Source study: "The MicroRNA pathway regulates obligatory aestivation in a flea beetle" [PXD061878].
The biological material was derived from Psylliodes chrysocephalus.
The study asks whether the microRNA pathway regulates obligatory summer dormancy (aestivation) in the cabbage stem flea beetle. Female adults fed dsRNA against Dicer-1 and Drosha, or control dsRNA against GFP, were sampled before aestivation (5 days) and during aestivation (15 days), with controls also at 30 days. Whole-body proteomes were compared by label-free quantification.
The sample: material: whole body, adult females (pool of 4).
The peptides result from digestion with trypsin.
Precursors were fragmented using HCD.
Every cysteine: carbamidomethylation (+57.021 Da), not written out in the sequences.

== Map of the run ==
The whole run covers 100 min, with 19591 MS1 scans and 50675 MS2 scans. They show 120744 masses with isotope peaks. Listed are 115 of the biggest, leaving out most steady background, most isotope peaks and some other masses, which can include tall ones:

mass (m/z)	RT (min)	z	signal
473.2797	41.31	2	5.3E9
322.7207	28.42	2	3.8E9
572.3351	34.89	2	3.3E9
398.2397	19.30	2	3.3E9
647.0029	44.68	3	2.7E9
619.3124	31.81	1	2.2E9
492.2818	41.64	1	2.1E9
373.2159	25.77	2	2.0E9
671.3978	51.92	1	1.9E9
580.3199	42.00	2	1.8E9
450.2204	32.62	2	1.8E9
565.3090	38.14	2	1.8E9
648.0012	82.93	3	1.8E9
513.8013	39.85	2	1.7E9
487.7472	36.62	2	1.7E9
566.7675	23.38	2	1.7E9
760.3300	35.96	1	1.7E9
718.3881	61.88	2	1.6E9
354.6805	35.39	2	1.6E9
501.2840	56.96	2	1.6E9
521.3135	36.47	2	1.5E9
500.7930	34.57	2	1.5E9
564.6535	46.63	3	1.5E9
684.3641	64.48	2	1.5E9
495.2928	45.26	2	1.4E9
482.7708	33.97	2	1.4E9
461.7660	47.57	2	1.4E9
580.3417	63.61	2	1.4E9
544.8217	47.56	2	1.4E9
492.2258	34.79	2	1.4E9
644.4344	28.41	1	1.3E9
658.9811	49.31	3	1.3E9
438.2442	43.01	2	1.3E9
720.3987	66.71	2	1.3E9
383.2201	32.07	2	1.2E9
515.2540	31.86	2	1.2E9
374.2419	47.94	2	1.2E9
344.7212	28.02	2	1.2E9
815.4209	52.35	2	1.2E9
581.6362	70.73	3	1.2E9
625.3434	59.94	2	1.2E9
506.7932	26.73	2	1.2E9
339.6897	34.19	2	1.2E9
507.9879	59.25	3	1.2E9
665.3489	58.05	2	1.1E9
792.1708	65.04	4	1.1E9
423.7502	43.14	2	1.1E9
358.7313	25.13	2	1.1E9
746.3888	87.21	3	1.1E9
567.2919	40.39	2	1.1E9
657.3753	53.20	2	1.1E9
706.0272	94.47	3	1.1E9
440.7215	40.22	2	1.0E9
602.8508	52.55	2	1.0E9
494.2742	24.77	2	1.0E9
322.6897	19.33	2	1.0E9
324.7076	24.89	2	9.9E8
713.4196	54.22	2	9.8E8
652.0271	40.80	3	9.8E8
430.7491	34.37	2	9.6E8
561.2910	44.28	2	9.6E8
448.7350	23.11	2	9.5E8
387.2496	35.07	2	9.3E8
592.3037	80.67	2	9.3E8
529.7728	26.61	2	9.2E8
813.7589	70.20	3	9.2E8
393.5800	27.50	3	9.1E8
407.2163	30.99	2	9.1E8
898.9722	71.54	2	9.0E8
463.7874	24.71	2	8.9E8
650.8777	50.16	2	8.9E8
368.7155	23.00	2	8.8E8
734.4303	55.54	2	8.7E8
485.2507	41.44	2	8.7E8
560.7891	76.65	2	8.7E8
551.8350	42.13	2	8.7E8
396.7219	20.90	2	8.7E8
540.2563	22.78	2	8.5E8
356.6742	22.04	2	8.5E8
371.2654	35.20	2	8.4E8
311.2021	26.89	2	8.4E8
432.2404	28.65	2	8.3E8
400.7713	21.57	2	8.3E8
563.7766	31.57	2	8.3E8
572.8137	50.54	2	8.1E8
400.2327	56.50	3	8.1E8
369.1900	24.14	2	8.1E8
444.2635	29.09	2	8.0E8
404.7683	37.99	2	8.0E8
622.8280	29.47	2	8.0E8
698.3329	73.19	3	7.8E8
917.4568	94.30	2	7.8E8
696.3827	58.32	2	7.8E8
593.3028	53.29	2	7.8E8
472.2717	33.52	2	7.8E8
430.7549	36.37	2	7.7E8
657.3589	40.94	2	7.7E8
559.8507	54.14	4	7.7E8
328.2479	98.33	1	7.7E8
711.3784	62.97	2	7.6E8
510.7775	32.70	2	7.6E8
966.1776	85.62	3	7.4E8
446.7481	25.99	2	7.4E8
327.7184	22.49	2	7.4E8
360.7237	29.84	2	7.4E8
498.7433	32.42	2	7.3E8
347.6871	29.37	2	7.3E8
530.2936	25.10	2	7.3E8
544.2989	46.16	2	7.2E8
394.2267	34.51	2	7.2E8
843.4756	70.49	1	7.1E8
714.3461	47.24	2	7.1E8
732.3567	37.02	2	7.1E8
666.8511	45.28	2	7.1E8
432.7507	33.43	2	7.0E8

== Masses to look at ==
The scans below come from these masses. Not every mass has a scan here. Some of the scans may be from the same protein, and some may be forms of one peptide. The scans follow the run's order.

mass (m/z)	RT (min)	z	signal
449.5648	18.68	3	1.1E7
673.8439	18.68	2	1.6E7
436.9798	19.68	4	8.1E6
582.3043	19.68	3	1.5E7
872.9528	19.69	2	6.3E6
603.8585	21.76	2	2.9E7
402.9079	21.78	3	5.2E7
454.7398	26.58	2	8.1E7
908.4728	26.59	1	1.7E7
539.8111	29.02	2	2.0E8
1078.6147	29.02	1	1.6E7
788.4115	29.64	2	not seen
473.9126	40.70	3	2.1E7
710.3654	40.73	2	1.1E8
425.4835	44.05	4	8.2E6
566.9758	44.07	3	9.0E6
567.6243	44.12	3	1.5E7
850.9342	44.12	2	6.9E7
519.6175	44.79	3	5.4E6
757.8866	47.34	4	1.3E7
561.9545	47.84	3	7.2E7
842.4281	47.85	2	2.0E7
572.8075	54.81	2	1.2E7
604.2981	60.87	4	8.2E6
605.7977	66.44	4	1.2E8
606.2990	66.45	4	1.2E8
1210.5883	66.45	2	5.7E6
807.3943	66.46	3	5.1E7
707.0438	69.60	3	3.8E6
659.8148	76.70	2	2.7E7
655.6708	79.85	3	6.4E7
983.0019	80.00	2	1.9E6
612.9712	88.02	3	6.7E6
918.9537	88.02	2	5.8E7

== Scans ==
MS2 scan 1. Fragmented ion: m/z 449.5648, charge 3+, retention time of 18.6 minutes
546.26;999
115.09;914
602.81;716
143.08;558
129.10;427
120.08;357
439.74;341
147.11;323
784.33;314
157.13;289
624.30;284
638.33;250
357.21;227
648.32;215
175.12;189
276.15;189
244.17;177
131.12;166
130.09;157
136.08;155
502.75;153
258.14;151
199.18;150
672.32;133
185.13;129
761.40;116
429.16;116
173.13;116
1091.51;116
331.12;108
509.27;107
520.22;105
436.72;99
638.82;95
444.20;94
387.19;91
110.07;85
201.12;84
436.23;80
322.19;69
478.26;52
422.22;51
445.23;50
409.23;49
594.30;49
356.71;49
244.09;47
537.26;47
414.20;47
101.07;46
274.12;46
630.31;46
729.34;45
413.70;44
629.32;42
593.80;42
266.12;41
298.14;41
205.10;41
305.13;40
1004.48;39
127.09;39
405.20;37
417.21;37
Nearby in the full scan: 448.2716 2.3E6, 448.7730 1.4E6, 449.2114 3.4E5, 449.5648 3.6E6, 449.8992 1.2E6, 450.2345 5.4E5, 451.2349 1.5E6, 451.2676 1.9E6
Possible peptides:
- AALSDQIKDEEK - 99%
Protein: ATP synthase subunit b (PSYICH_LOCUS5346, A0A9P0CQM4)
Marked peaks: 546.26 y9²⁺; 115.09 a2; 602.81 y10²⁺; 143.08 b2; 129.10 y1-H2O; 147.11 y1; 157.13 int(AL-CO); 638.33 y11²⁺; 357.21 int(IKD); 648.32 y5; 276.15 y2; 130.09 y1-NH3; 502.75 y8²⁺; 258.14 y2-H2O; 185.13 int(AL); 761.40 y6; 173.13 int(LS-CO); 1091.51 y9; 331.12 int(SDQ); 520.22 y4; 436.72 y7-NH3²⁺; 387.19 y3-H2O; 201.12 int(LS); 436.23 y7-H2O²⁺; 445.23 y7²⁺; 594.30 y10-NH3²⁺; 244.09 int(DQ); 537.26 y9-H2O²⁺; 101.07 immonium Q; 630.31 y5-H2O; 629.32 y11-H2O²⁺; 593.80 y10-H2O²⁺; 1004.48 y8; 405.20 y3

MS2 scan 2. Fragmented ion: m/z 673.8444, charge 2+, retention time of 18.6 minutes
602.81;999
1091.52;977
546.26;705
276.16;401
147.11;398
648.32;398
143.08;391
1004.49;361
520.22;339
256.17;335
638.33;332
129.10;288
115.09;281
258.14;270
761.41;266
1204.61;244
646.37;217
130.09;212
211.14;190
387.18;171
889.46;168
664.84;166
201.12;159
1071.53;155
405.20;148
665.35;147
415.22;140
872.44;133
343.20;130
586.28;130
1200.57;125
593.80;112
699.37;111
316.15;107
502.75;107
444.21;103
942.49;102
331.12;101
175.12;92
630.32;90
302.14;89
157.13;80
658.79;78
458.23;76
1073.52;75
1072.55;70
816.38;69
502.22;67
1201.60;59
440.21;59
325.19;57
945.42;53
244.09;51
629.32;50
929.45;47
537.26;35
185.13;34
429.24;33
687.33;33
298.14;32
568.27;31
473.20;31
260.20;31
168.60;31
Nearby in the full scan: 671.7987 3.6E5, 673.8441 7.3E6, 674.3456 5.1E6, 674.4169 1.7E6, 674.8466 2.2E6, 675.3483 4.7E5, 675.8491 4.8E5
The same neutral mass as scan 1, at another charge and at about the same time. Shared peaks include that scan's y5, y6, y8, y8²⁺, y9, y9²⁺, y10²⁺ and y11²⁺.
Possible peptides:
- AALSDQIKDEEK - 99%
Protein: ATP synthase subunit b (PSYICH_LOCUS5346, A0A9P0CQM4)
Marked peaks: 602.81 y10²⁺; 1091.52 y9; 546.26 y9²⁺; 276.16 y2; 147.11 y1; 648.32 y5; 143.08 b2; 1004.49 y8; 520.22 y4; 256.17 b3; 638.33 y11²⁺; 129.10 y1-H2O; 115.09 a2; 258.14 y2-H2O; 761.41 y6; 1204.61 y10; 130.09 y1-NH3; 889.46 y7; 664.84 p-H2O²⁺; 201.12 int(LS); 1071.53 b10; 405.20 y3; 872.44 y7-NH3; 343.20 b4; 586.28 b6; 1200.57 b11; 593.80 y10-H2O²⁺; 699.37 b7; 316.15 int(LSD); 502.75 y8²⁺; 444.21 int(LSDQ); 942.49 b9; 331.12 int(SDQ); 157.13 int(AL-CO); 458.23 b5; 1073.52 y9-H2O; 440.21 b5-H2O; 325.19 b4-H2O; 244.09 int(DQ); 629.32 y11-H2O²⁺; 537.26 y9-H2O²⁺; 185.13 int(AL); 298.14 int(LSD-H2O); 568.27 b6-H2O

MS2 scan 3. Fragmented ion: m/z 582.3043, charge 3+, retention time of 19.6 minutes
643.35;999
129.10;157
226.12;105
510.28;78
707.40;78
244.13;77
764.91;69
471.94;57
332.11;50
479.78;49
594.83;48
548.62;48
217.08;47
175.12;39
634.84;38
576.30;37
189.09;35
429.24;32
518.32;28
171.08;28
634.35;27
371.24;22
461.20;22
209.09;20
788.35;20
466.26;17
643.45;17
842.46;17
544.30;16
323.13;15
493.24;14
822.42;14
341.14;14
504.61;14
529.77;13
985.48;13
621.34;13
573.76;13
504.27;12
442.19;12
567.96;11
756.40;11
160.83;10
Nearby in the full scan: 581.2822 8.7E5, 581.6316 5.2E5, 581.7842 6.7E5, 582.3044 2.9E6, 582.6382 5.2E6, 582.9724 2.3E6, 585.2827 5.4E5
Possible peptides:
- TDDKPTEVGFQRPVR - 99%
Protein: ATP synthase subunit b (PSYICH_LOCUS5346, A0A9P0CQM4)
Marked peaks: 643.35 y11²⁺; 510.28 y13³⁺; 707.40 y12²⁺; 244.13 int(DK); 764.91 y13²⁺; 471.94 y12³⁺; 332.11 b3; 479.78 y8²⁺; 594.83 y10²⁺; 548.62 y14³⁺; 217.08 b2; 175.12 y1; 634.84 y11-NH3²⁺; 576.30 p-H2O³⁺; 189.09 a2; 634.35 y11-H2O²⁺; 371.24 y3; 842.46 y7-NH3; 544.30 y9²⁺; 822.42 y14²⁺; 442.19 b4-H2O; 756.40 y13-NH3²⁺

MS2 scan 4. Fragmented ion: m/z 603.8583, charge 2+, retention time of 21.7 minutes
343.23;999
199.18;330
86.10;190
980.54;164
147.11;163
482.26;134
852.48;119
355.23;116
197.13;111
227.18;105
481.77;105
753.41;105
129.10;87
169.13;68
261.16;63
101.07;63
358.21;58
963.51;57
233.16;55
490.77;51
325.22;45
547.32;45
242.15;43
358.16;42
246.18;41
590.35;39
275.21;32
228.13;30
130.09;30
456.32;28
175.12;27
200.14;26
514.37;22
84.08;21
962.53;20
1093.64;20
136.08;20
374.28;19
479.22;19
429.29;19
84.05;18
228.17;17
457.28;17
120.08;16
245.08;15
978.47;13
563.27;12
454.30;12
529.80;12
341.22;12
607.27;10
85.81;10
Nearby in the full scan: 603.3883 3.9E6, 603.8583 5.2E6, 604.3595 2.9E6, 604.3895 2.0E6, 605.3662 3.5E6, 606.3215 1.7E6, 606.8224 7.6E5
Possible peptides:
- IIQVYSEVKK - 99%
Protein: ATP synthase subunit b (PSYICH_LOCUS5346, A0A9P0CQM4)
Marked peaks: 199.18 a2; 86.10 immonium L/I; 980.54 y8; 147.11 y1; 482.26 y8-NH3²⁺; 852.48 y7; 355.23 b3; 227.18 b2; 481.77 y8-H2O²⁺; 753.41 y6; 129.10 y1-H2O; 101.07 immonium Q; 963.51 y8-NH3; 490.77 y8²⁺; 547.32 y9²⁺; 242.15 int(IQ); 590.35 y5; 275.21 y2; 228.13 int(QV); 130.09 y1-NH3; 200.14 int(QV-CO); 84.08 immonium K-NH3; 962.53 y8-H2O; 136.08 immonium Y; 374.28 y3; 479.22 int(VYSE); 84.05 immonium E-H2O; 228.17 int(VK); 454.30 b4; 341.22 int(IQV)

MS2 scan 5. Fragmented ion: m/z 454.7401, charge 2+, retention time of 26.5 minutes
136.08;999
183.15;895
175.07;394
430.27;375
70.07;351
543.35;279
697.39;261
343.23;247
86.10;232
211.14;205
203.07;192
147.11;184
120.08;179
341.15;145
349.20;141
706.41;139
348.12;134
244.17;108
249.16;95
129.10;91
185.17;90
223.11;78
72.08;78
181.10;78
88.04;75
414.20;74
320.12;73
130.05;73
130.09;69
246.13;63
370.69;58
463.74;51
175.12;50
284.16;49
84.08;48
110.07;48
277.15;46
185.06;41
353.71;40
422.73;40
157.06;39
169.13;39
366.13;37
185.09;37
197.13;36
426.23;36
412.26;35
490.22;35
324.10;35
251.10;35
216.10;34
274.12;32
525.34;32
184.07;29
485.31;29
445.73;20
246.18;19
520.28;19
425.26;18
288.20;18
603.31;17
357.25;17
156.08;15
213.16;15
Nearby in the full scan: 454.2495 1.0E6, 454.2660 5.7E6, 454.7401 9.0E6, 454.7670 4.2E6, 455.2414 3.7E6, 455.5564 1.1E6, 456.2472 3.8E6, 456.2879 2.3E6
Possible peptides:
- DSYLSPVK - 99%
Protein: Myofilin (PSYICH_LOCUS15409, A0A9P0D7X3)
Marked peaks: 136.08 immonium Y; 175.07 a2; 430.27 y4; 70.07 immonium P; 543.35 y5; 343.23 y3; 86.10 immonium L/I; 203.07 b2; 147.11 y1; 706.41 y6; 348.12 b3-H2O; 249.16 int(YL-CO); 129.10 y1-H2O; 223.11 int(SY-CO); 72.08 immonium V; 88.04 a1; 130.09 y1-NH3; 284.16 int(SPV); 84.08 immonium K-NH3; 277.15 int(YL); 185.06 b2-H2O; 353.71 y6²⁺; 169.13 int(PV-CO); 366.13 b3; 185.09 int(SP); 197.13 int(PV); 412.26 y4-H2O; 251.10 int(SY); 525.34 y5-H2O; 445.73 p-H2O²⁺; 246.18 y2

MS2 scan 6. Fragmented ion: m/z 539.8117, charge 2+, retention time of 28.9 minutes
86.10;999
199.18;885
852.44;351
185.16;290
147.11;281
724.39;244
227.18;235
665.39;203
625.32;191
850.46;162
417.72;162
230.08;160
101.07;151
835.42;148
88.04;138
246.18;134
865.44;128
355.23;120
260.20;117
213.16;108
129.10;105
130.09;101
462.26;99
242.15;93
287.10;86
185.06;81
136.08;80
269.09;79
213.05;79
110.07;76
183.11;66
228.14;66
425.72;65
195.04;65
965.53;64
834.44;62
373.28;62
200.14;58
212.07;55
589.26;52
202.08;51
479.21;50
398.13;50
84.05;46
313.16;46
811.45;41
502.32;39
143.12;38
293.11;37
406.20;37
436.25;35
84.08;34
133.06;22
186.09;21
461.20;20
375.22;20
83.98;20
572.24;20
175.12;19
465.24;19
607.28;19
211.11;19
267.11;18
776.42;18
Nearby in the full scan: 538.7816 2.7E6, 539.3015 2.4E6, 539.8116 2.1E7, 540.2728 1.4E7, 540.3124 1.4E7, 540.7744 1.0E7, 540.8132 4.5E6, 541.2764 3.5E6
Compared with scan 4, this peptide measures about 128.09 Da lighter. The peaks in common include scan 4's b2, b3 and y1. Moved by the same mass: that scan's y3 to 246.18 (y2 here), y5 to 462.26 (y4 here), y6 to 625.32 (y5 here), y7 to 724.39 (y6 here), y8 to 852.44 (y7 here).
Possible peptides:
- IIQVYSEVK - 99%
Protein: ATP synthase subunit b (PSYICH_LOCUS5346, A0A9P0CQM4)
Marked peaks: 86.10 immonium L/I; 199.18 a2; 852.44 y7; 147.11 y1; 724.39 y6; 227.18 b2; 625.32 y5; 417.72 y7-H2O²⁺; 101.07 immonium Q; 835.42 y7-NH3; 246.18 y2; 355.23 b3; 129.10 y1-H2O; 130.09 y1-NH3; 462.26 y4; 242.15 int(IQ); 136.08 immonium Y; 228.14 int(QV); 965.53 y8; 834.44 y7-H2O; 200.14 int(QV-CO); 479.21 int(VYSE); 84.05 immonium E-H2O; 313.16 y5²⁺; 84.08 immonium K-NH3; 375.22 y3
Probably co-isolated: DNGQYEIIK/2 at m/z 540.27, with 230.08 b2; 260.20 y2; 287.10 b3; 373.28 y3; 502.32 y4; 665.39 y5; 850.46 y7

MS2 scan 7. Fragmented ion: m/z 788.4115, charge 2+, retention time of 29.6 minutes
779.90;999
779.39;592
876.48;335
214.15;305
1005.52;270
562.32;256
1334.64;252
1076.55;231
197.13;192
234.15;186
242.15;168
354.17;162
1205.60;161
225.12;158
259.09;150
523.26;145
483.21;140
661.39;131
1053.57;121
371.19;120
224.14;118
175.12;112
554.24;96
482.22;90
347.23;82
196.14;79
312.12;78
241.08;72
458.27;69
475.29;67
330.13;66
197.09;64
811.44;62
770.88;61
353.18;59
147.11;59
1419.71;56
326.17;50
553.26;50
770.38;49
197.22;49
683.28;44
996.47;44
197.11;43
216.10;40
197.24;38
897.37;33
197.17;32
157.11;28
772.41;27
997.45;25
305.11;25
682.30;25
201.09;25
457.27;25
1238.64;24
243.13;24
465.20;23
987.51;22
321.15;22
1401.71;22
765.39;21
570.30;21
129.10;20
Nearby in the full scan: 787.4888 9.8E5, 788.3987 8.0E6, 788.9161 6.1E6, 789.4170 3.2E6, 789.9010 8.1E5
Possible peptides:
- RENVALQLEANYR - 90%
Protein: ATP synthase subunit b (PSYICH_LOCUS5346, A0A9P0CQM4)
Marked peaks: 779.90 p-NH3²⁺; 523.26 y4; 1053.57 b9; 175.12 y1; 811.44 b7; 1419.71 y12; 553.26 b5-NH3; 157.11 y1-H2O; 1238.64 b11; 321.15 y2-NH3; 1401.71 b12; 765.39 y6; 570.30 b5
Probably co-isolated: QLEEAESQVSQLSK/2 at m/z 788.40, with 147.11 y1; 234.15 y2; 242.15 b2; 347.23 y3; 371.19 b3; 475.29 y4; 562.32 y5; 661.39 y6; 876.48 y8; 1005.52 y9; 1076.55 y10; 1205.60 y11; 1334.64 y12

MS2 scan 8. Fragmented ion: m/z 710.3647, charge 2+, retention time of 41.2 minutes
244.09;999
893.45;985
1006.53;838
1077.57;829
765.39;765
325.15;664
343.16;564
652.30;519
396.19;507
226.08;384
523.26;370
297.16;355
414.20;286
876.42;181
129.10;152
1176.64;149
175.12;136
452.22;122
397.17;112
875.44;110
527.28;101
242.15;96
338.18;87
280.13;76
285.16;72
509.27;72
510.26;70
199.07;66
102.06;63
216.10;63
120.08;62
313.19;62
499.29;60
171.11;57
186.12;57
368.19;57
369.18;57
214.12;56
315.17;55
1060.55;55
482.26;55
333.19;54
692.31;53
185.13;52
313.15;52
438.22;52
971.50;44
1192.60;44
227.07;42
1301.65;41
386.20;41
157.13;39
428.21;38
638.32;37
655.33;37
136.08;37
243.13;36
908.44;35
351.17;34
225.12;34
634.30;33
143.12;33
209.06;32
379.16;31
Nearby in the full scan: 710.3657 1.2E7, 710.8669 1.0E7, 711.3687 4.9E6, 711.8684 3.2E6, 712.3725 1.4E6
Compared with scan 7, the neutral mass is about 156.09 Da lighter. The peaks in common include that scan's y1, y4 and y6. Shifted by that mass: that scan's b5 to 414.20 (b4 here).
Possible peptides:
- ENVALQLEANYR - 99%
Protein: ATP synthase subunit b (PSYICH_LOCUS5346, A0A9P0CQM4)
Marked peaks: 244.09 b2; 893.45 y7; 1006.53 y8; 1077.57 y9; 765.39 y6; 325.15 b3-H2O; 343.16 b3; 652.30 y5; 396.19 b4-H2O; 226.08 b2-H2O; 523.26 y4; 414.20 b4; 876.42 y7-NH3; 1176.64 y10; 175.12 y1; 452.22 y3; 397.17 b4-NH3; 875.44 y7-H2O; 527.28 b5; 242.15 int(LQ); 338.18 y2; 285.16 int(NVA); 509.27 b5-H2O; 510.26 b5-NH3; 102.06 a1; 216.10 a2; 313.19 int(ALQ); 499.29 a5; 171.11 int(VA); 186.12 int(NV-CO); 214.12 int(NV); 315.17 a3; 1060.55 y9-NH3; 185.13 int(AL); 438.22 y7-H2O²⁺; 227.07 b2-NH3; 386.20 a4; 157.13 int(AL-CO); 428.21 int(LEAN); 638.32 b6-NH3; 136.08 immonium Y; 243.13 int(LE); 225.12 int(LE-H2O); 634.30 y5-H2O; 143.12 int(VA-CO)

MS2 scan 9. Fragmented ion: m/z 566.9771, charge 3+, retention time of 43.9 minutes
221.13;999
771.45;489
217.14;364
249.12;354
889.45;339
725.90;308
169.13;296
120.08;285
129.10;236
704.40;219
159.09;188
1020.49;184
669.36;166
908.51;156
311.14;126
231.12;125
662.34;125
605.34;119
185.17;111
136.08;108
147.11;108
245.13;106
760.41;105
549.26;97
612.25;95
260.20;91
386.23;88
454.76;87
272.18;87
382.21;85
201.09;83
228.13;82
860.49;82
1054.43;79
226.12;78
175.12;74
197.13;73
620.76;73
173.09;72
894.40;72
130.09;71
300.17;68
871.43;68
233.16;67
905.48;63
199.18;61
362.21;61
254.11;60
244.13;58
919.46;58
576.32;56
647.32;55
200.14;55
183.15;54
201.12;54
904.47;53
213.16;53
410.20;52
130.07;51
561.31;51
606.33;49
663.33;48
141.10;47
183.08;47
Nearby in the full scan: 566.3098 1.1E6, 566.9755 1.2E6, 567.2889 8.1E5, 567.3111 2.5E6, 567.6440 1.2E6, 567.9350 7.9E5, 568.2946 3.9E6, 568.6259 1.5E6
Possible peptides:
- TFLWDKHPIRPFAA - 85%
Protein: Myofilin (PSYICH_LOCUS15409, A0A9P0D7X3)
Marked peaks: 221.13 a2; 771.45 y7; 249.12 b2; 725.90 y12²⁺; 120.08 immonium F; 159.09 immonium W; 669.36 y11²⁺; 908.51 y8; 386.23 y7²⁺; 454.76 y8²⁺; 362.21 b3; 576.32 y10²⁺; 561.31 y5

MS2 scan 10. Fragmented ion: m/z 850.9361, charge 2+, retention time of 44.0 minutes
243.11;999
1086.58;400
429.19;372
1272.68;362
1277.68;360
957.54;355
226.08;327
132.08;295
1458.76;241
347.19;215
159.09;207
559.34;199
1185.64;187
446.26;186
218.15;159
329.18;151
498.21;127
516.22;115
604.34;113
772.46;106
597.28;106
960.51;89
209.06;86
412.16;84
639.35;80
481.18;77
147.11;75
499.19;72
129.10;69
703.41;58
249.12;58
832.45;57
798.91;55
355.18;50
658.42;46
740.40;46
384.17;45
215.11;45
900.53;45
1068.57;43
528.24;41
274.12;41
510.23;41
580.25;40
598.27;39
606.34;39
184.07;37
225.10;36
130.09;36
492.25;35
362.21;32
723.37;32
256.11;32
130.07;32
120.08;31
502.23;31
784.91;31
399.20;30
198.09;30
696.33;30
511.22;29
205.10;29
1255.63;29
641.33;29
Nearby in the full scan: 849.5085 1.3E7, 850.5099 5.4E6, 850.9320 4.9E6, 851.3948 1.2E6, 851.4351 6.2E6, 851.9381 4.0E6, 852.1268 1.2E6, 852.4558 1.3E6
Possible peptides:
- NQWSVEGQNVLVEAK - 99%
Protein: ATP synthase subunit b (PSYICH_LOCUS5346, A0A9P0CQM4)
Marked peaks: 243.11 b2; 1086.58 y10; 429.19 b3; 1272.68 y12; 957.54 y9; 226.08 b2-NH3; 1458.76 y13; 347.19 y3; 159.09 immonium W; 559.34 y5; 1185.64 y11; 446.26 y4; 218.15 y2; 329.18 y3-H2O; 498.21 b4-H2O; 516.22 b4; 772.46 y7; 597.28 b5-H2O; 412.16 b3-NH3; 147.11 y1; 499.19 b4-NH3; 129.10 y1-H2O; 658.42 y6; 215.11 a2; 1068.57 y10-H2O; 274.12 int(WS); 225.10 b2-H2O; 130.09 y1-NH3; 256.11 int(WS-H2O); 502.23 int(WSVE); 784.91 y14-H2O²⁺; 399.20 int(GQNV)

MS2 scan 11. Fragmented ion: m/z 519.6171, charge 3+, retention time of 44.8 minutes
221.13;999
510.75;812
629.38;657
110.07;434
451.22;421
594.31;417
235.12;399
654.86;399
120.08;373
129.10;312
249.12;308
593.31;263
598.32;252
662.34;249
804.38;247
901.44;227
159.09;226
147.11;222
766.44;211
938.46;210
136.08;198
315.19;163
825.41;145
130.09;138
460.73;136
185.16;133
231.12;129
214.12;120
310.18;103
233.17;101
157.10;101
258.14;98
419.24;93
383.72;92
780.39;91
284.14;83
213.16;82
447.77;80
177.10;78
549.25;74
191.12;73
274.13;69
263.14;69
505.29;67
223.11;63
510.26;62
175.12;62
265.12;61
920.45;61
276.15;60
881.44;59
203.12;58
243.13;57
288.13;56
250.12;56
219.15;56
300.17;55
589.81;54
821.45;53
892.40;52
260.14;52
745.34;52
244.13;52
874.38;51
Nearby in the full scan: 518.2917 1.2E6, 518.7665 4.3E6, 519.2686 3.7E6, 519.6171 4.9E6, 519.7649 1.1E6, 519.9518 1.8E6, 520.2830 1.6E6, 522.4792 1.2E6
Compared with scan 9, the neutral mass is about 142.08 Da lighter. Recurring here: scan 9's b2. Shifted by that mass, divided by the ion's charge: that scan's y5 to 419.24 (y3 here), y7 to 629.38 (y5 here), y7²⁺ to 315.19 (y5²⁺ here), y8 to 766.44 (y6 here), y8²⁺ to 383.72 (y6²⁺ here).
Possible peptides:
- TFLWDKHPIRPF - 99%
Protein: Myofilin (PSYICH_LOCUS15409, A0A9P0D7X3)
Marked peaks: 221.13 a2; 629.38 y5; 110.07 immonium H; 654.86 y10²⁺; 120.08 immonium F; 249.12 b2; 598.32 y9²⁺; 159.09 immonium W; 766.44 y6; 315.19 y5²⁺; 419.24 y3; 383.72 y6²⁺; 447.77 y7²⁺; 263.14 y2; 505.29 y8²⁺; 589.81 y9-NH3²⁺

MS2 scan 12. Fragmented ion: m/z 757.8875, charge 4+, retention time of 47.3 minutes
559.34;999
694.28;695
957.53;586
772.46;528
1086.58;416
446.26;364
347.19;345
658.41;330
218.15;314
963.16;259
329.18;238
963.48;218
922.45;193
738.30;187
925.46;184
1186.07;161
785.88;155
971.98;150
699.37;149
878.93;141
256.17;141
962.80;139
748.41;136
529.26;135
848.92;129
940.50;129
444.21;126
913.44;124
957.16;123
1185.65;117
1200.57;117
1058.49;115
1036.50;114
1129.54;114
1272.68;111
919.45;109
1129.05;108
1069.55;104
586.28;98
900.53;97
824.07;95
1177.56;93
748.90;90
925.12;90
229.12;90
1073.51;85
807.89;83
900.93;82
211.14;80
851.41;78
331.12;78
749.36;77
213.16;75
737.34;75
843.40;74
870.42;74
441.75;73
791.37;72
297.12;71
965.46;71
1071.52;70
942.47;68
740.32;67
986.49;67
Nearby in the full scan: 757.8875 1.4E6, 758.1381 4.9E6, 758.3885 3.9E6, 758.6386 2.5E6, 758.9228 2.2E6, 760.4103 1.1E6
Against scan 10, this peptide measures about 1327.66 Da heavier. Recurring here: that scan's y4, y5, y6, y7, y9, y10, y11 and y12.
Possible peptides:
- AALSDQIKDEEKNQWSVEGQNVLVEAK - 99%
Protein: ATP synthase subunit b (PSYICH_LOCUS5346, A0A9P0CQM4)
Marked peaks: 559.34 y5; 957.53 y9; 772.46 y7; 1086.58 y10; 446.26 y4; 347.19 y3; 658.41 y6; 218.15 y2; 329.18 y3-H2O; 922.45 b16²⁺; 925.46 b9-NH3; 1186.07 b21²⁺; 785.88 b14²⁺; 971.98 b17²⁺; 699.37 b7; 878.93 b15²⁺; 256.17 b3; 940.50 y9-NH3; 444.21 int(LSDQ); 913.44 b16-H2O²⁺; 1185.65 y11; 1200.57 b11; 1036.50 b18²⁺; 1272.68 y12; 1129.05 b20²⁺; 1069.55 y10-NH3; 586.28 b6; 824.07 b22³⁺; 1177.56 b21-NH3²⁺; 925.12 y24³⁺; 229.12 int(VE); 331.12 int(SDQ); 213.16 int(VL); 870.42 b15-NH3²⁺; 441.75 y8-H2O²⁺; 1071.52 b10

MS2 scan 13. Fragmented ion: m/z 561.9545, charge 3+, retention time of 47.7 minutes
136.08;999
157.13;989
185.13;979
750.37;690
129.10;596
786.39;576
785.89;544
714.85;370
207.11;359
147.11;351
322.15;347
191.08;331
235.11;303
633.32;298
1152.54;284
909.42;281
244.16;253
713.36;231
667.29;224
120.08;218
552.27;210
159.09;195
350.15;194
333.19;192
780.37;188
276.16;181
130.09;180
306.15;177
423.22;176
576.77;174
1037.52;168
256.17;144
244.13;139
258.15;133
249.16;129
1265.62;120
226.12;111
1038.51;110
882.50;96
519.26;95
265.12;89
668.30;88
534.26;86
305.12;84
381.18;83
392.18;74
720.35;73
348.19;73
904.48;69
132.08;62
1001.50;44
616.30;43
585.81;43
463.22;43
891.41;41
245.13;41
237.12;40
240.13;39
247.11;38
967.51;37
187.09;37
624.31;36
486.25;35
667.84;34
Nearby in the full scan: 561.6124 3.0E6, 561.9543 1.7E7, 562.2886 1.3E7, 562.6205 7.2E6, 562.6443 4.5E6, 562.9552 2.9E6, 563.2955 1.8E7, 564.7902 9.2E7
Possible peptides:
- LAAYLDKEIDEFEK - 99%
Protein: ATP synthase subunit b (PSYICH_LOCUS5346, A0A9P0CQM4)
Marked peaks: 136.08 immonium Y; 157.13 a2; 185.13 b2; 750.37 y12²⁺; 129.10 y1-H2O; 786.39 y13²⁺ 13C; 785.89 y13²⁺; 714.85 y11²⁺; 207.11 int(AY-CO); 147.11 y1; 235.11 int(AY); 633.32 y10²⁺; 1152.54 y9; 909.42 y7; 667.29 y5; 120.08 immonium F; 552.27 y4; 780.37 y6; 276.16 y2; 130.09 y1-NH3; 306.15 int(AAY); 423.22 y3; 576.77 y9²⁺; 1037.52 y8; 256.17 b3; 258.15 y2-H2O; 1265.62 y10; 519.26 y8²⁺; 534.26 y4-H2O; 392.18 int(YLD); 348.19 int(AYL); 904.48 b8; 463.22 int(AYLD); 891.41 y7-H2O; 624.31 y10-H2O²⁺; 486.25 int(LDKE)

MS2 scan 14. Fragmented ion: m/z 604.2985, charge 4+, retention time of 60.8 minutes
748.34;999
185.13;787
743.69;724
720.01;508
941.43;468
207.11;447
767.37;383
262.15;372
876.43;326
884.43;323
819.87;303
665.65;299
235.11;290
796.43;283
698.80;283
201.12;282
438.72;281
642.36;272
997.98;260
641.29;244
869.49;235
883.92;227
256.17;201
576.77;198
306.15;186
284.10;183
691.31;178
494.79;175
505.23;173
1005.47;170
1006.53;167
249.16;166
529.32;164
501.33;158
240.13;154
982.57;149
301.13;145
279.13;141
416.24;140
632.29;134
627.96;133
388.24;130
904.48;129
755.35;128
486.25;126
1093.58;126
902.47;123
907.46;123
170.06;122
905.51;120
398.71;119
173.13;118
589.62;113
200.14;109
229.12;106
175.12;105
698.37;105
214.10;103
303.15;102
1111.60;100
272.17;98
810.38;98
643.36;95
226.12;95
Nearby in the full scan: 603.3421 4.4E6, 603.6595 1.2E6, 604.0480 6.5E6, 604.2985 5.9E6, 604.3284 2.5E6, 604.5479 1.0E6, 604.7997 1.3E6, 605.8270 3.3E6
Possible peptides:
- LAAYLDKEIDEFEKGWNESR selected as M+1 - 99%
Protein: ATP synthase subunit b (PSYICH_LOCUS5346, A0A9P0CQM4)
Marked peaks: 748.34 y6; 185.13 b2; 743.69 y18³⁺; 720.01 y17³⁺; 941.43 y15²⁺; 207.11 int(AY-CO); 767.37 y19³⁺; 262.15 y2; 876.43 y7; 819.87 y13²⁺; 665.65 y16³⁺; 235.11 int(AY); 698.80 y11²⁺; 201.12 int(LD-CO); 438.72 y7²⁺; 997.98 y16²⁺; 641.29 y10²⁺; 883.92 y14²⁺; 256.17 b3; 576.77 y9²⁺; 306.15 int(AAY); 691.31 y5; 505.23 y4; 1005.47 y8; 301.13 int(WN); 632.29 y10-H2O²⁺; 627.96 y15³⁺; 904.48 b8; 755.35 y12²⁺; 486.25 int(LDKE); 589.62 y14³⁺; 229.12 int(LD); 175.12 y1

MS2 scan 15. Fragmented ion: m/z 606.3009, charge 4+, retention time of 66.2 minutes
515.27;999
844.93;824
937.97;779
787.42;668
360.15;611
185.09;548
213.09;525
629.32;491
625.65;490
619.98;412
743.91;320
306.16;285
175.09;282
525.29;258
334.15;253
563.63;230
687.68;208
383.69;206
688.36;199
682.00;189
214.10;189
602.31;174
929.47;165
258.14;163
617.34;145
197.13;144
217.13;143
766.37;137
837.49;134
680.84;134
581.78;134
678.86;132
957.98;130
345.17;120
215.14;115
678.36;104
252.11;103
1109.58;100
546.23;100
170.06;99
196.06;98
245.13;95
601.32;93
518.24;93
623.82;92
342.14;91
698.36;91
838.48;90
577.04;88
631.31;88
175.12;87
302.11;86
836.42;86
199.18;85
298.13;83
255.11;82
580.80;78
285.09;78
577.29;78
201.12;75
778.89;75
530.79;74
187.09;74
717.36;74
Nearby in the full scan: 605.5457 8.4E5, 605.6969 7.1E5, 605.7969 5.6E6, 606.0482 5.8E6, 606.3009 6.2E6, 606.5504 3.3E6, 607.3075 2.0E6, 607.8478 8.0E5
Possible peptides:
- DPFWWDSPLRPASVHNPWGR selected as M+2 - 99%
Protein: Myofilin (PSYICH_LOCUS15409, A0A9P0D7X3)
Marked peaks: 515.27 y4; 844.93 y15²⁺; 937.97 y16²⁺; 787.42 y14²⁺; 360.15 b3; 185.09 a2; 213.09 b2; 629.32 y5; 625.65 y16³⁺; 743.91 y13²⁺; 306.16 int(FW-CO); 334.15 int(FW); 563.63 y15³⁺; 687.68 y17³⁺; 383.69 y6²⁺; 929.47 y16-NH3²⁺; 258.14 y4²⁺; 217.13 int(PF-CO); 766.37 y6; 252.11 int(HN); 245.13 int(PF); 342.14 b3-H2O; 577.04 y19⁴⁺; 175.12 y1; 302.11 int(WD); 836.42 y15-NH3²⁺; 577.29 y19⁴⁺ 13C

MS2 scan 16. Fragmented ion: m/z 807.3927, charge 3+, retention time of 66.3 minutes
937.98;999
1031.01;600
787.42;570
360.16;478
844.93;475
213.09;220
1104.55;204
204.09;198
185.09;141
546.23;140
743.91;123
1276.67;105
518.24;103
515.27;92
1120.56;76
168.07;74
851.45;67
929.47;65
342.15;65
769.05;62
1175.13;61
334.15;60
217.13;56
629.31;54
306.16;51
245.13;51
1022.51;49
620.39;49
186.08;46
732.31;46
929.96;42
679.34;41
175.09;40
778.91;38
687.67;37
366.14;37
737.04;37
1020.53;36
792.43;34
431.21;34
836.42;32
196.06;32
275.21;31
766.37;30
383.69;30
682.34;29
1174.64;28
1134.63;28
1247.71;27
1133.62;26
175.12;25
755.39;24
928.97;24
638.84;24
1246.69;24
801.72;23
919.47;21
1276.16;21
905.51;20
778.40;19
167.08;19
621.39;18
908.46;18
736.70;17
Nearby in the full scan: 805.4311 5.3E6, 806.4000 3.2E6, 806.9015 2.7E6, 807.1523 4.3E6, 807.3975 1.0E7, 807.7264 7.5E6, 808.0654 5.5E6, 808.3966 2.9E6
Possible peptides:
- DPFWWDSPLRPASVHNPWGR - 99%
Protein: Myofilin (PSYICH_LOCUS15409, A0A9P0D7X3)
Marked peaks: 937.98 y16²⁺; 1031.01 y17²⁺; 787.42 y14²⁺; 360.16 b3; 844.93 y15²⁺; 213.09 b2; 1104.55 y18²⁺; 185.09 a2; 546.23 b4; 743.91 y13²⁺; 1276.67 y11; 518.24 a4; 515.27 y4; 1120.56 y10; 929.47 y16-NH3²⁺; 342.15 b3-H2O; 769.05 y19³⁺; 334.15 int(FW); 217.13 int(PF-CO); 629.31 y5; 306.16 int(FW-CO); 245.13 int(PF); 1022.51 y17-NH3²⁺; 732.31 b5; 778.91 y14-NH3²⁺; 687.67 y17³⁺; 737.04 y18³⁺ 13C; 431.21 int(PFW); 836.42 y15-NH3²⁺; 766.37 y6; 383.69 y6²⁺; 175.12 y1; 928.97 y16-H2O²⁺; 638.84 y11²⁺; 801.72 p-NH3³⁺; 736.70 y18³⁺

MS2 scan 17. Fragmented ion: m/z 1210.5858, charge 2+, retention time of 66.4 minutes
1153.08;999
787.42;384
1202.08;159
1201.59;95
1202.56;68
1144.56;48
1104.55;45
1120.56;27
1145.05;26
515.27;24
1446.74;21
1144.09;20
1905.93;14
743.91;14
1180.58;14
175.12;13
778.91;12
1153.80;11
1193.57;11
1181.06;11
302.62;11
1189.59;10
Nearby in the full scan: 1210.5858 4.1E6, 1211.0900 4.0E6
Same neutral mass as scan 16, in a different charge state and at about the same time. Shared peaks include scan 16's y1, y4, y10, y13²⁺, y14²⁺ and y18²⁺.
Possible peptides:
- DPFWWDSPLRPASVHNPWGR - 90%
Protein: Myofilin (PSYICH_LOCUS15409, A0A9P0D7X3)
Marked peaks: 1153.08 y19²⁺; 787.42 y14²⁺; 1202.08 p-NH3²⁺; 1201.59 p-H2O²⁺; 1144.56 y19-NH3²⁺; 1104.55 y18²⁺; 1120.56 y10; 515.27 y4; 743.91 y13²⁺; 175.12 y1; 778.91 y14-NH3²⁺

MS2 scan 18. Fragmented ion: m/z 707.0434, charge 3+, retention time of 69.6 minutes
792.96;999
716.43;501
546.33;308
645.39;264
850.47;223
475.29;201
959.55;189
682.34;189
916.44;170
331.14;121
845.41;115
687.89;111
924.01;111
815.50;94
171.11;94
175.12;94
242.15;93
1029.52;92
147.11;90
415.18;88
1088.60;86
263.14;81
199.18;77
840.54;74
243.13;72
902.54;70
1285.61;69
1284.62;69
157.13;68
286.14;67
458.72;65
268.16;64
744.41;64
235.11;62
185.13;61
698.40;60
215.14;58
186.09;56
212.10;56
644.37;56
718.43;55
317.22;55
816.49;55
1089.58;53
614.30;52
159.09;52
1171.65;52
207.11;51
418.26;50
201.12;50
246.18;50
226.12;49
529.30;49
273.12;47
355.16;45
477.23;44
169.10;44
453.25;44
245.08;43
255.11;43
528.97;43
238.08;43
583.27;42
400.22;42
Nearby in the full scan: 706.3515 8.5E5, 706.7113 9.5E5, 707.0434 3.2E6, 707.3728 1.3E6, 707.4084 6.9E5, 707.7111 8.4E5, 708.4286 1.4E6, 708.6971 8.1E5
Possible peptides:
- AGGSFDPLSFMQRPQVILR - 90%
Protein: Synaptogyrin (PSYICH_LOCUS5199, A0A9P0CLZ2)
Marked peaks: 792.96 y13²⁺; 850.47 y14²⁺; 687.89 y11²⁺; 924.01 y15²⁺; 175.12 y1; 186.09 b3; 644.37 y10²⁺; 273.12 b4; 255.11 b4-H2O
Probably co-isolated: LGDEPAVYALEGSVAVAGTAVK/3 at m/z 706.37, with 147.11 y1; 171.11 b2; 246.18 y2; 286.14 b3; 317.22 y3; 415.18 b4; 418.26 y4; 475.29 y5; 546.33 y6; 583.27 b6; 645.39 y7; 682.34 b7; 716.43 y8; 815.50 y9; 845.41 b8; 916.44 b9; 959.55 y11; 1029.52 b10; 1088.60 y12

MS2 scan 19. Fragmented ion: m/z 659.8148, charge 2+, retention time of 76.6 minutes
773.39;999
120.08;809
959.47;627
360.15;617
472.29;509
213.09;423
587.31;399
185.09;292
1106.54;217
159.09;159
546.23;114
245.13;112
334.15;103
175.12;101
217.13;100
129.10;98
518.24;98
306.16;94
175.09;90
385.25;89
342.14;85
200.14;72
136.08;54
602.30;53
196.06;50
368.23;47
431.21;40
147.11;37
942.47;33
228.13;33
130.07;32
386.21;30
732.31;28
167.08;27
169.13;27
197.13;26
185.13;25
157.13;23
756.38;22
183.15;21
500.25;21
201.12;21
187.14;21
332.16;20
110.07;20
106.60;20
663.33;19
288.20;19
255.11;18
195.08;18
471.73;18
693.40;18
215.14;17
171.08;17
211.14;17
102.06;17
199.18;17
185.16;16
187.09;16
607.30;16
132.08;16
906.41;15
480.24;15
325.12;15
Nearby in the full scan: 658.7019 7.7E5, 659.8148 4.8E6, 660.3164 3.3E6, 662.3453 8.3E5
Relative to scan 16, this peptide measures about 1101.54 Da lighter. Shared peaks include that scan's b2, b3, b4, b5 and y1. Shifted by that mass, divided by the ion's charge: scan 16's y17²⁺ to 480.24 (y7²⁺ here).
Possible peptides:
- DPFWWDSPLR - 99%
Protein: Myofilin (PSYICH_LOCUS15409, A0A9P0D7X3)
Marked peaks: 773.39 y6; 120.08 immonium F; 959.47 y7; 360.15 b3; 472.29 y4; 213.09 b2; 587.31 y5; 185.09 a2; 1106.54 y8; 159.09 immonium W; 546.23 b4; 245.13 int(PF); 334.15 int(FW); 175.12 y1; 217.13 int(PF-CO); 518.24 a4; 306.16 int(FW-CO); 385.25 y3; 342.14 b3-H2O; 602.30 y9²⁺; 368.23 y3-NH3; 431.21 int(PFW); 732.31 b5; 183.15 int(PL-CO); 332.16 a3; 288.20 y2; 195.08 b2-H2O; 471.73 y7-NH3²⁺; 211.14 int(PL); 480.24 y7²⁺

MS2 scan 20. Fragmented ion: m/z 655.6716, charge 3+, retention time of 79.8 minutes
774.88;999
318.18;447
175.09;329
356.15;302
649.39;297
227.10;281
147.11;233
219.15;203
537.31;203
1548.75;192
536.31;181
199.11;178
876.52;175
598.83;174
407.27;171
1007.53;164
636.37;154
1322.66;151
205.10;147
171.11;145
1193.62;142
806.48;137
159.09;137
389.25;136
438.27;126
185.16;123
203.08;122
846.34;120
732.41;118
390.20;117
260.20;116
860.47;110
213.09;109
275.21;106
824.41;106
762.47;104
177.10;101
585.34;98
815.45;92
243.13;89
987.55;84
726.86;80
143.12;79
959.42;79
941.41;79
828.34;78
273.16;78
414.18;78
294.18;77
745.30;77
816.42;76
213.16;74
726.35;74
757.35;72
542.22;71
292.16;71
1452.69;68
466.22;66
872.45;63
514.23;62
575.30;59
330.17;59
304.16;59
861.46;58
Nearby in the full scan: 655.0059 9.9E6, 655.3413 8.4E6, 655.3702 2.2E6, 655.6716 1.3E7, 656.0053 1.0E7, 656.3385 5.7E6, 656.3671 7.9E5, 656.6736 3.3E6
Possible peptides:
- LGFVPEEWFQFFYKK - 99%
Protein: ATP synthase subunit b (PSYICH_LOCUS5346, A0A9P0CQM4)
Marked peaks: 774.88 y11²⁺; 318.18 b3; 356.15 int(PEE); 147.11 y1; 1548.75 y11; 1007.53 y7; 1322.66 y9; 171.11 b2; 1193.62 y8; 159.09 immonium W; 438.27 y3; 732.41 y5; 860.47 y6; 275.21 y2; 824.41 y12²⁺; 585.34 y4; 726.86 y10²⁺ 13C; 143.12 a2; 726.35 y10²⁺; 542.22 int(PEEW); 304.16 int(GFV)

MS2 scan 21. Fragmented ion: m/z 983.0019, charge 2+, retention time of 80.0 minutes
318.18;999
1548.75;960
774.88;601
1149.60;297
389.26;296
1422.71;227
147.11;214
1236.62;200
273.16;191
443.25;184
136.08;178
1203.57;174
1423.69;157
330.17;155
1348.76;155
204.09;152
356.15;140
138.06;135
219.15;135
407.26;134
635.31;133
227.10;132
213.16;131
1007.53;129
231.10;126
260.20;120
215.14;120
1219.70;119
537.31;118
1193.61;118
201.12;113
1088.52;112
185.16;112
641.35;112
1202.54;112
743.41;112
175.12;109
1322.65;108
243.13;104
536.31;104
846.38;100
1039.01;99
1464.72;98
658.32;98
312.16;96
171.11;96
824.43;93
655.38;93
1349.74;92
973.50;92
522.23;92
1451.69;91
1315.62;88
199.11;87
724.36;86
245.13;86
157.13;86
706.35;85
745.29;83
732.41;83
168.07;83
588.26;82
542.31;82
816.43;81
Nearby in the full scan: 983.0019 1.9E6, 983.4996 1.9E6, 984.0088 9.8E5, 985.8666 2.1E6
Same neutral mass as scan 20, in a different charge state and at about the same time. Shared peaks include scan 20's b3, y1, y5, y7, y8, y9, y11 and y11²⁺.
Possible peptides:
- LGFVPEEWFQFFYKK - 99%
Protein: ATP synthase subunit b (PSYICH_LOCUS5346, A0A9P0CQM4)
Marked peaks: 318.18 b3; 1548.75 y11; 774.88 y11²⁺; 147.11 y1; 136.08 immonium Y; 356.15 int(PEE); 1007.53 y7; 1193.61 y8; 1322.65 y9; 171.11 b2; 1451.69 y10; 732.41 y5

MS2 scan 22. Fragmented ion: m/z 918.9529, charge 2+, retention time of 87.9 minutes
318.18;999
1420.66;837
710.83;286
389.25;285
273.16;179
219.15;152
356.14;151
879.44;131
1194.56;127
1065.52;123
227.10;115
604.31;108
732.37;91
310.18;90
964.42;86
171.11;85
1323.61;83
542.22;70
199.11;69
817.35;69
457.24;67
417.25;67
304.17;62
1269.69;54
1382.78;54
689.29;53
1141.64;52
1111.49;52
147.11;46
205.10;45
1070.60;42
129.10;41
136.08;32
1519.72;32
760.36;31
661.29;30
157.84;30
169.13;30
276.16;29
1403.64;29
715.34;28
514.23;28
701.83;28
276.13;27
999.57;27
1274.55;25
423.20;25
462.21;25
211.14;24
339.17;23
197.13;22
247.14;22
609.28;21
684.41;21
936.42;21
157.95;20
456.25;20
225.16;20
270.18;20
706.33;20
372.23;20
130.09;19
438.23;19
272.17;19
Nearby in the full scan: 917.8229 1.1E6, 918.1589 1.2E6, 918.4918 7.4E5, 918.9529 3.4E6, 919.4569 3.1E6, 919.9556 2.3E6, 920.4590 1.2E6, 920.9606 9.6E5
Relative to scan 21, this peptide measures about 128.10 Da lighter. Shared peaks include scan 21's b2, b3 and y1. Moved by the same mass: scan 21's y5 to 604.31 (y4 here), y7 to 879.44 (y6 here), y8 to 1065.52 (y7 here), y9 to 1194.56 (y8 here), y10 to 1323.61 (y9 here).
Possible peptides:
- LGFVPEEWFQFFYK - 99%
Protein: ATP synthase subunit b (PSYICH_LOCUS5346, A0A9P0CQM4)
Marked peaks: 318.18 b3; 1420.66 y10; 710.83 y10²⁺; 389.25 a4; 219.15 int(FV-CO); 356.14 int(PEE); 879.44 y6; 1194.56 y8; 1065.52 y7; 227.10 int(PE); 604.31 y4; 732.37 y5; 310.18 y2; 171.11 b2; 1323.61 y9; 542.22 int(PEEW); 199.11 int(PE-CO); 817.35 int(PEEWFQ); 457.24 y3; 417.25 b4; 304.17 int(GFV); 689.29 int(PEEWF); 147.11 y1; 205.10 int(GF); 129.10 y1-H2O; 136.08 immonium Y; 1519.72 y11; 760.36 y11²⁺; 169.13 int(VP-CO); 715.34 y5-NH3; 701.83 y10-H2O²⁺; 276.13 int(FQ); 423.20 int(FQF); 462.21 int(WFQ); 197.13 int(VP); 247.14 int(FV); 609.28 int(WFQF); 130.09 y1-NH3

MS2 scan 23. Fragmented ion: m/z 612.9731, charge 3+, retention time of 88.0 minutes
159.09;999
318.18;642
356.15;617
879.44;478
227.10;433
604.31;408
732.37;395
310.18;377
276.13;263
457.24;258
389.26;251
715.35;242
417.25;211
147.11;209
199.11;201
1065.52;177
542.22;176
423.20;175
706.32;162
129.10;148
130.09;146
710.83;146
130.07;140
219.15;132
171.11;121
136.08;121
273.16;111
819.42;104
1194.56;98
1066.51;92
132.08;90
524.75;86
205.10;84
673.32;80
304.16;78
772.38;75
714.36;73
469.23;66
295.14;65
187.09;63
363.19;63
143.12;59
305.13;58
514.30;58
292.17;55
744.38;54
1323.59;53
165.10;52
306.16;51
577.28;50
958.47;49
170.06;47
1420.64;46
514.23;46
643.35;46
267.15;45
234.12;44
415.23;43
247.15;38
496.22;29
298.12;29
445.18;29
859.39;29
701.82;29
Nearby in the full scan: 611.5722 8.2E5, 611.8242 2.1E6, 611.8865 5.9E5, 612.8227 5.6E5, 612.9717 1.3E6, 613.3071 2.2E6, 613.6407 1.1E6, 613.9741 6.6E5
Same neutral mass as scan 22, at another charge and at about the same time. Recurring here: scan 22's y4, y5, y6, y7, y8, y9, y10 and y10²⁺.
Possible peptides:
- LGFVPEEWFQFFYK - 99%
Protein: ATP synthase subunit b (PSYICH_LOCUS5346, A0A9P0CQM4)
Marked peaks: 159.09 immonium W; 318.18 b3; 356.15 int(PEE); 879.44 y6; 227.10 int(PE); 604.31 y4; 732.37 y5; 310.18 y2; 276.13 int(FQ); 457.24 y3; 389.26 a4; 715.35 y5-NH3; 417.25 b4; 147.11 y1; 199.11 int(PE-CO); 1065.52 y7; 542.22 int(PEEW); 423.20 int(FQF); 129.10 y1-H2O; 130.09 y1-NH3; 710.83 y10²⁺; 219.15 int(FV-CO); 171.11 b2; 136.08 immonium Y; 1194.56 y8; 524.75 y7-NH3²⁺; 205.10 int(GF); 304.16 int(GFV); 772.38 b7; 295.14 int(FF); 143.12 a2; 514.30 b5; 292.17 y2-H2O; 1323.59 y9; 958.47 b8; 1420.64 y10; 643.35 b6; 267.15 int(FF-CO); 247.15 int(FV); 701.82 y10-H2O²⁺

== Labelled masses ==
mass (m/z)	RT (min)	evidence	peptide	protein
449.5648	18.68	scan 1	AALSDQIKDEEK	ATP synthase subunit b (A0A9P0CQM4)
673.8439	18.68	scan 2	AALSDQIKDEEK	ATP synthase subunit b (A0A9P0CQM4)
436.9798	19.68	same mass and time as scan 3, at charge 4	TDDKPTEVGFQRPVR	ATP synthase subunit b (A0A9P0CQM4)
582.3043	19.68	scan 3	TDDKPTEVGFQRPVR	ATP synthase subunit b (A0A9P0CQM4)
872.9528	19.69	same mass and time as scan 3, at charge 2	TDDKPTEVGFQRPVR	ATP synthase subunit b (A0A9P0CQM4)
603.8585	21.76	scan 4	IIQVYSEVKK	ATP synthase subunit b (A0A9P0CQM4)
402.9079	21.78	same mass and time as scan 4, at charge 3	IIQVYSEVKK	ATP synthase subunit b (A0A9P0CQM4)
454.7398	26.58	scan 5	DSYLSPVK	Myofilin (A0A9P0D7X3)
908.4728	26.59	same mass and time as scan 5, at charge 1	DSYLSPVK	Myofilin (A0A9P0D7X3)
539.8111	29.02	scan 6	IIQVYSEVK	ATP synthase subunit b (A0A9P0CQM4)
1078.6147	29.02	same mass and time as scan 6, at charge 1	IIQVYSEVK	ATP synthase subunit b (A0A9P0CQM4)
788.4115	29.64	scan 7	RENVALQLEANYR	ATP synthase subunit b (A0A9P0CQM4)
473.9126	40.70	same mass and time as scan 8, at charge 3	ENVALQLEANYR	ATP synthase subunit b (A0A9P0CQM4)
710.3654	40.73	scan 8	ENVALQLEANYR	ATP synthase subunit b (A0A9P0CQM4)
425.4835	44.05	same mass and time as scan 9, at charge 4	TFLWDKHPIRPFAA	Myofilin (A0A9P0D7X3)
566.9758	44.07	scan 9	TFLWDKHPIRPFAA	Myofilin (A0A9P0D7X3)
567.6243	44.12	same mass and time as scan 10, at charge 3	NQWSVEGQNVLVEAK	ATP synthase subunit b (A0A9P0CQM4)
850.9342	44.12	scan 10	NQWSVEGQNVLVEAK	ATP synthase subunit b (A0A9P0CQM4)
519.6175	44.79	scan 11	TFLWDKHPIRPF	Myofilin (A0A9P0D7X3)
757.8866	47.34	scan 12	AALSDQIKDEEKNQWSVEGQNVLVEAK	ATP synthase subunit b (A0A9P0CQM4)
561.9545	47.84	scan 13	LAAYLDKEIDEFEK	ATP synthase subunit b (A0A9P0CQM4)
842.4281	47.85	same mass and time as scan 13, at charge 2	LAAYLDKEIDEFEK	ATP synthase subunit b (A0A9P0CQM4)
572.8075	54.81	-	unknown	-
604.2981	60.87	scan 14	LAAYLDKEIDEFEKGWNESR selected as M+1	ATP synthase subunit b (A0A9P0CQM4)
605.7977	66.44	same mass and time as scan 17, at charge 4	DPFWWDSPLRPASVHNPWGR	Myofilin (A0A9P0D7X3)
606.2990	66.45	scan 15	DPFWWDSPLRPASVHNPWGR selected as M+2	Myofilin (A0A9P0D7X3)
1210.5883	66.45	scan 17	DPFWWDSPLRPASVHNPWGR	Myofilin (A0A9P0D7X3)
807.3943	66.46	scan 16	DPFWWDSPLRPASVHNPWGR	Myofilin (A0A9P0D7X3)
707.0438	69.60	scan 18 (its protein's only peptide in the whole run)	AGGSFDPLSFMQRPQVILR	Synaptogyrin (A0A9P0CLZ2) (rests on one peptide)
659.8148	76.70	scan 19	DPFWWDSPLR	Myofilin (A0A9P0D7X3)
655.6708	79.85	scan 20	LGFVPEEWFQFFYKK	ATP synthase subunit b (A0A9P0CQM4)
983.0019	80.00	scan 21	LGFVPEEWFQFFYKK	ATP synthase subunit b (A0A9P0CQM4)
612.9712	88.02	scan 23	LGFVPEEWFQFFYK	ATP synthase subunit b (A0A9P0CQM4)
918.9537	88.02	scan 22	LGFVPEEWFQFFYK	ATP synthase subunit b (A0A9P0CQM4)

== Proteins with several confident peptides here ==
- Scans 1, 2, 3, 4, 6, 7, 8, 10, 12, 13, 14, 20, 21, 22 and 23: 12 peptides of ATP synthase subunit b (PSYICH_LOCUS5346, A0A9P0CQM4). These scans cover residues 36-50, 58-72, 122-141, 146-185 and 188-197 of its 251 residues.
- Scans 5, 9, 11, 15, 16, 17 and 19: 5 peptides of Myofilin (PSYICH_LOCUS15409, A0A9P0D7X3). These scans cover residues 263-282, 289-296 and 298-311 of its 313 residues.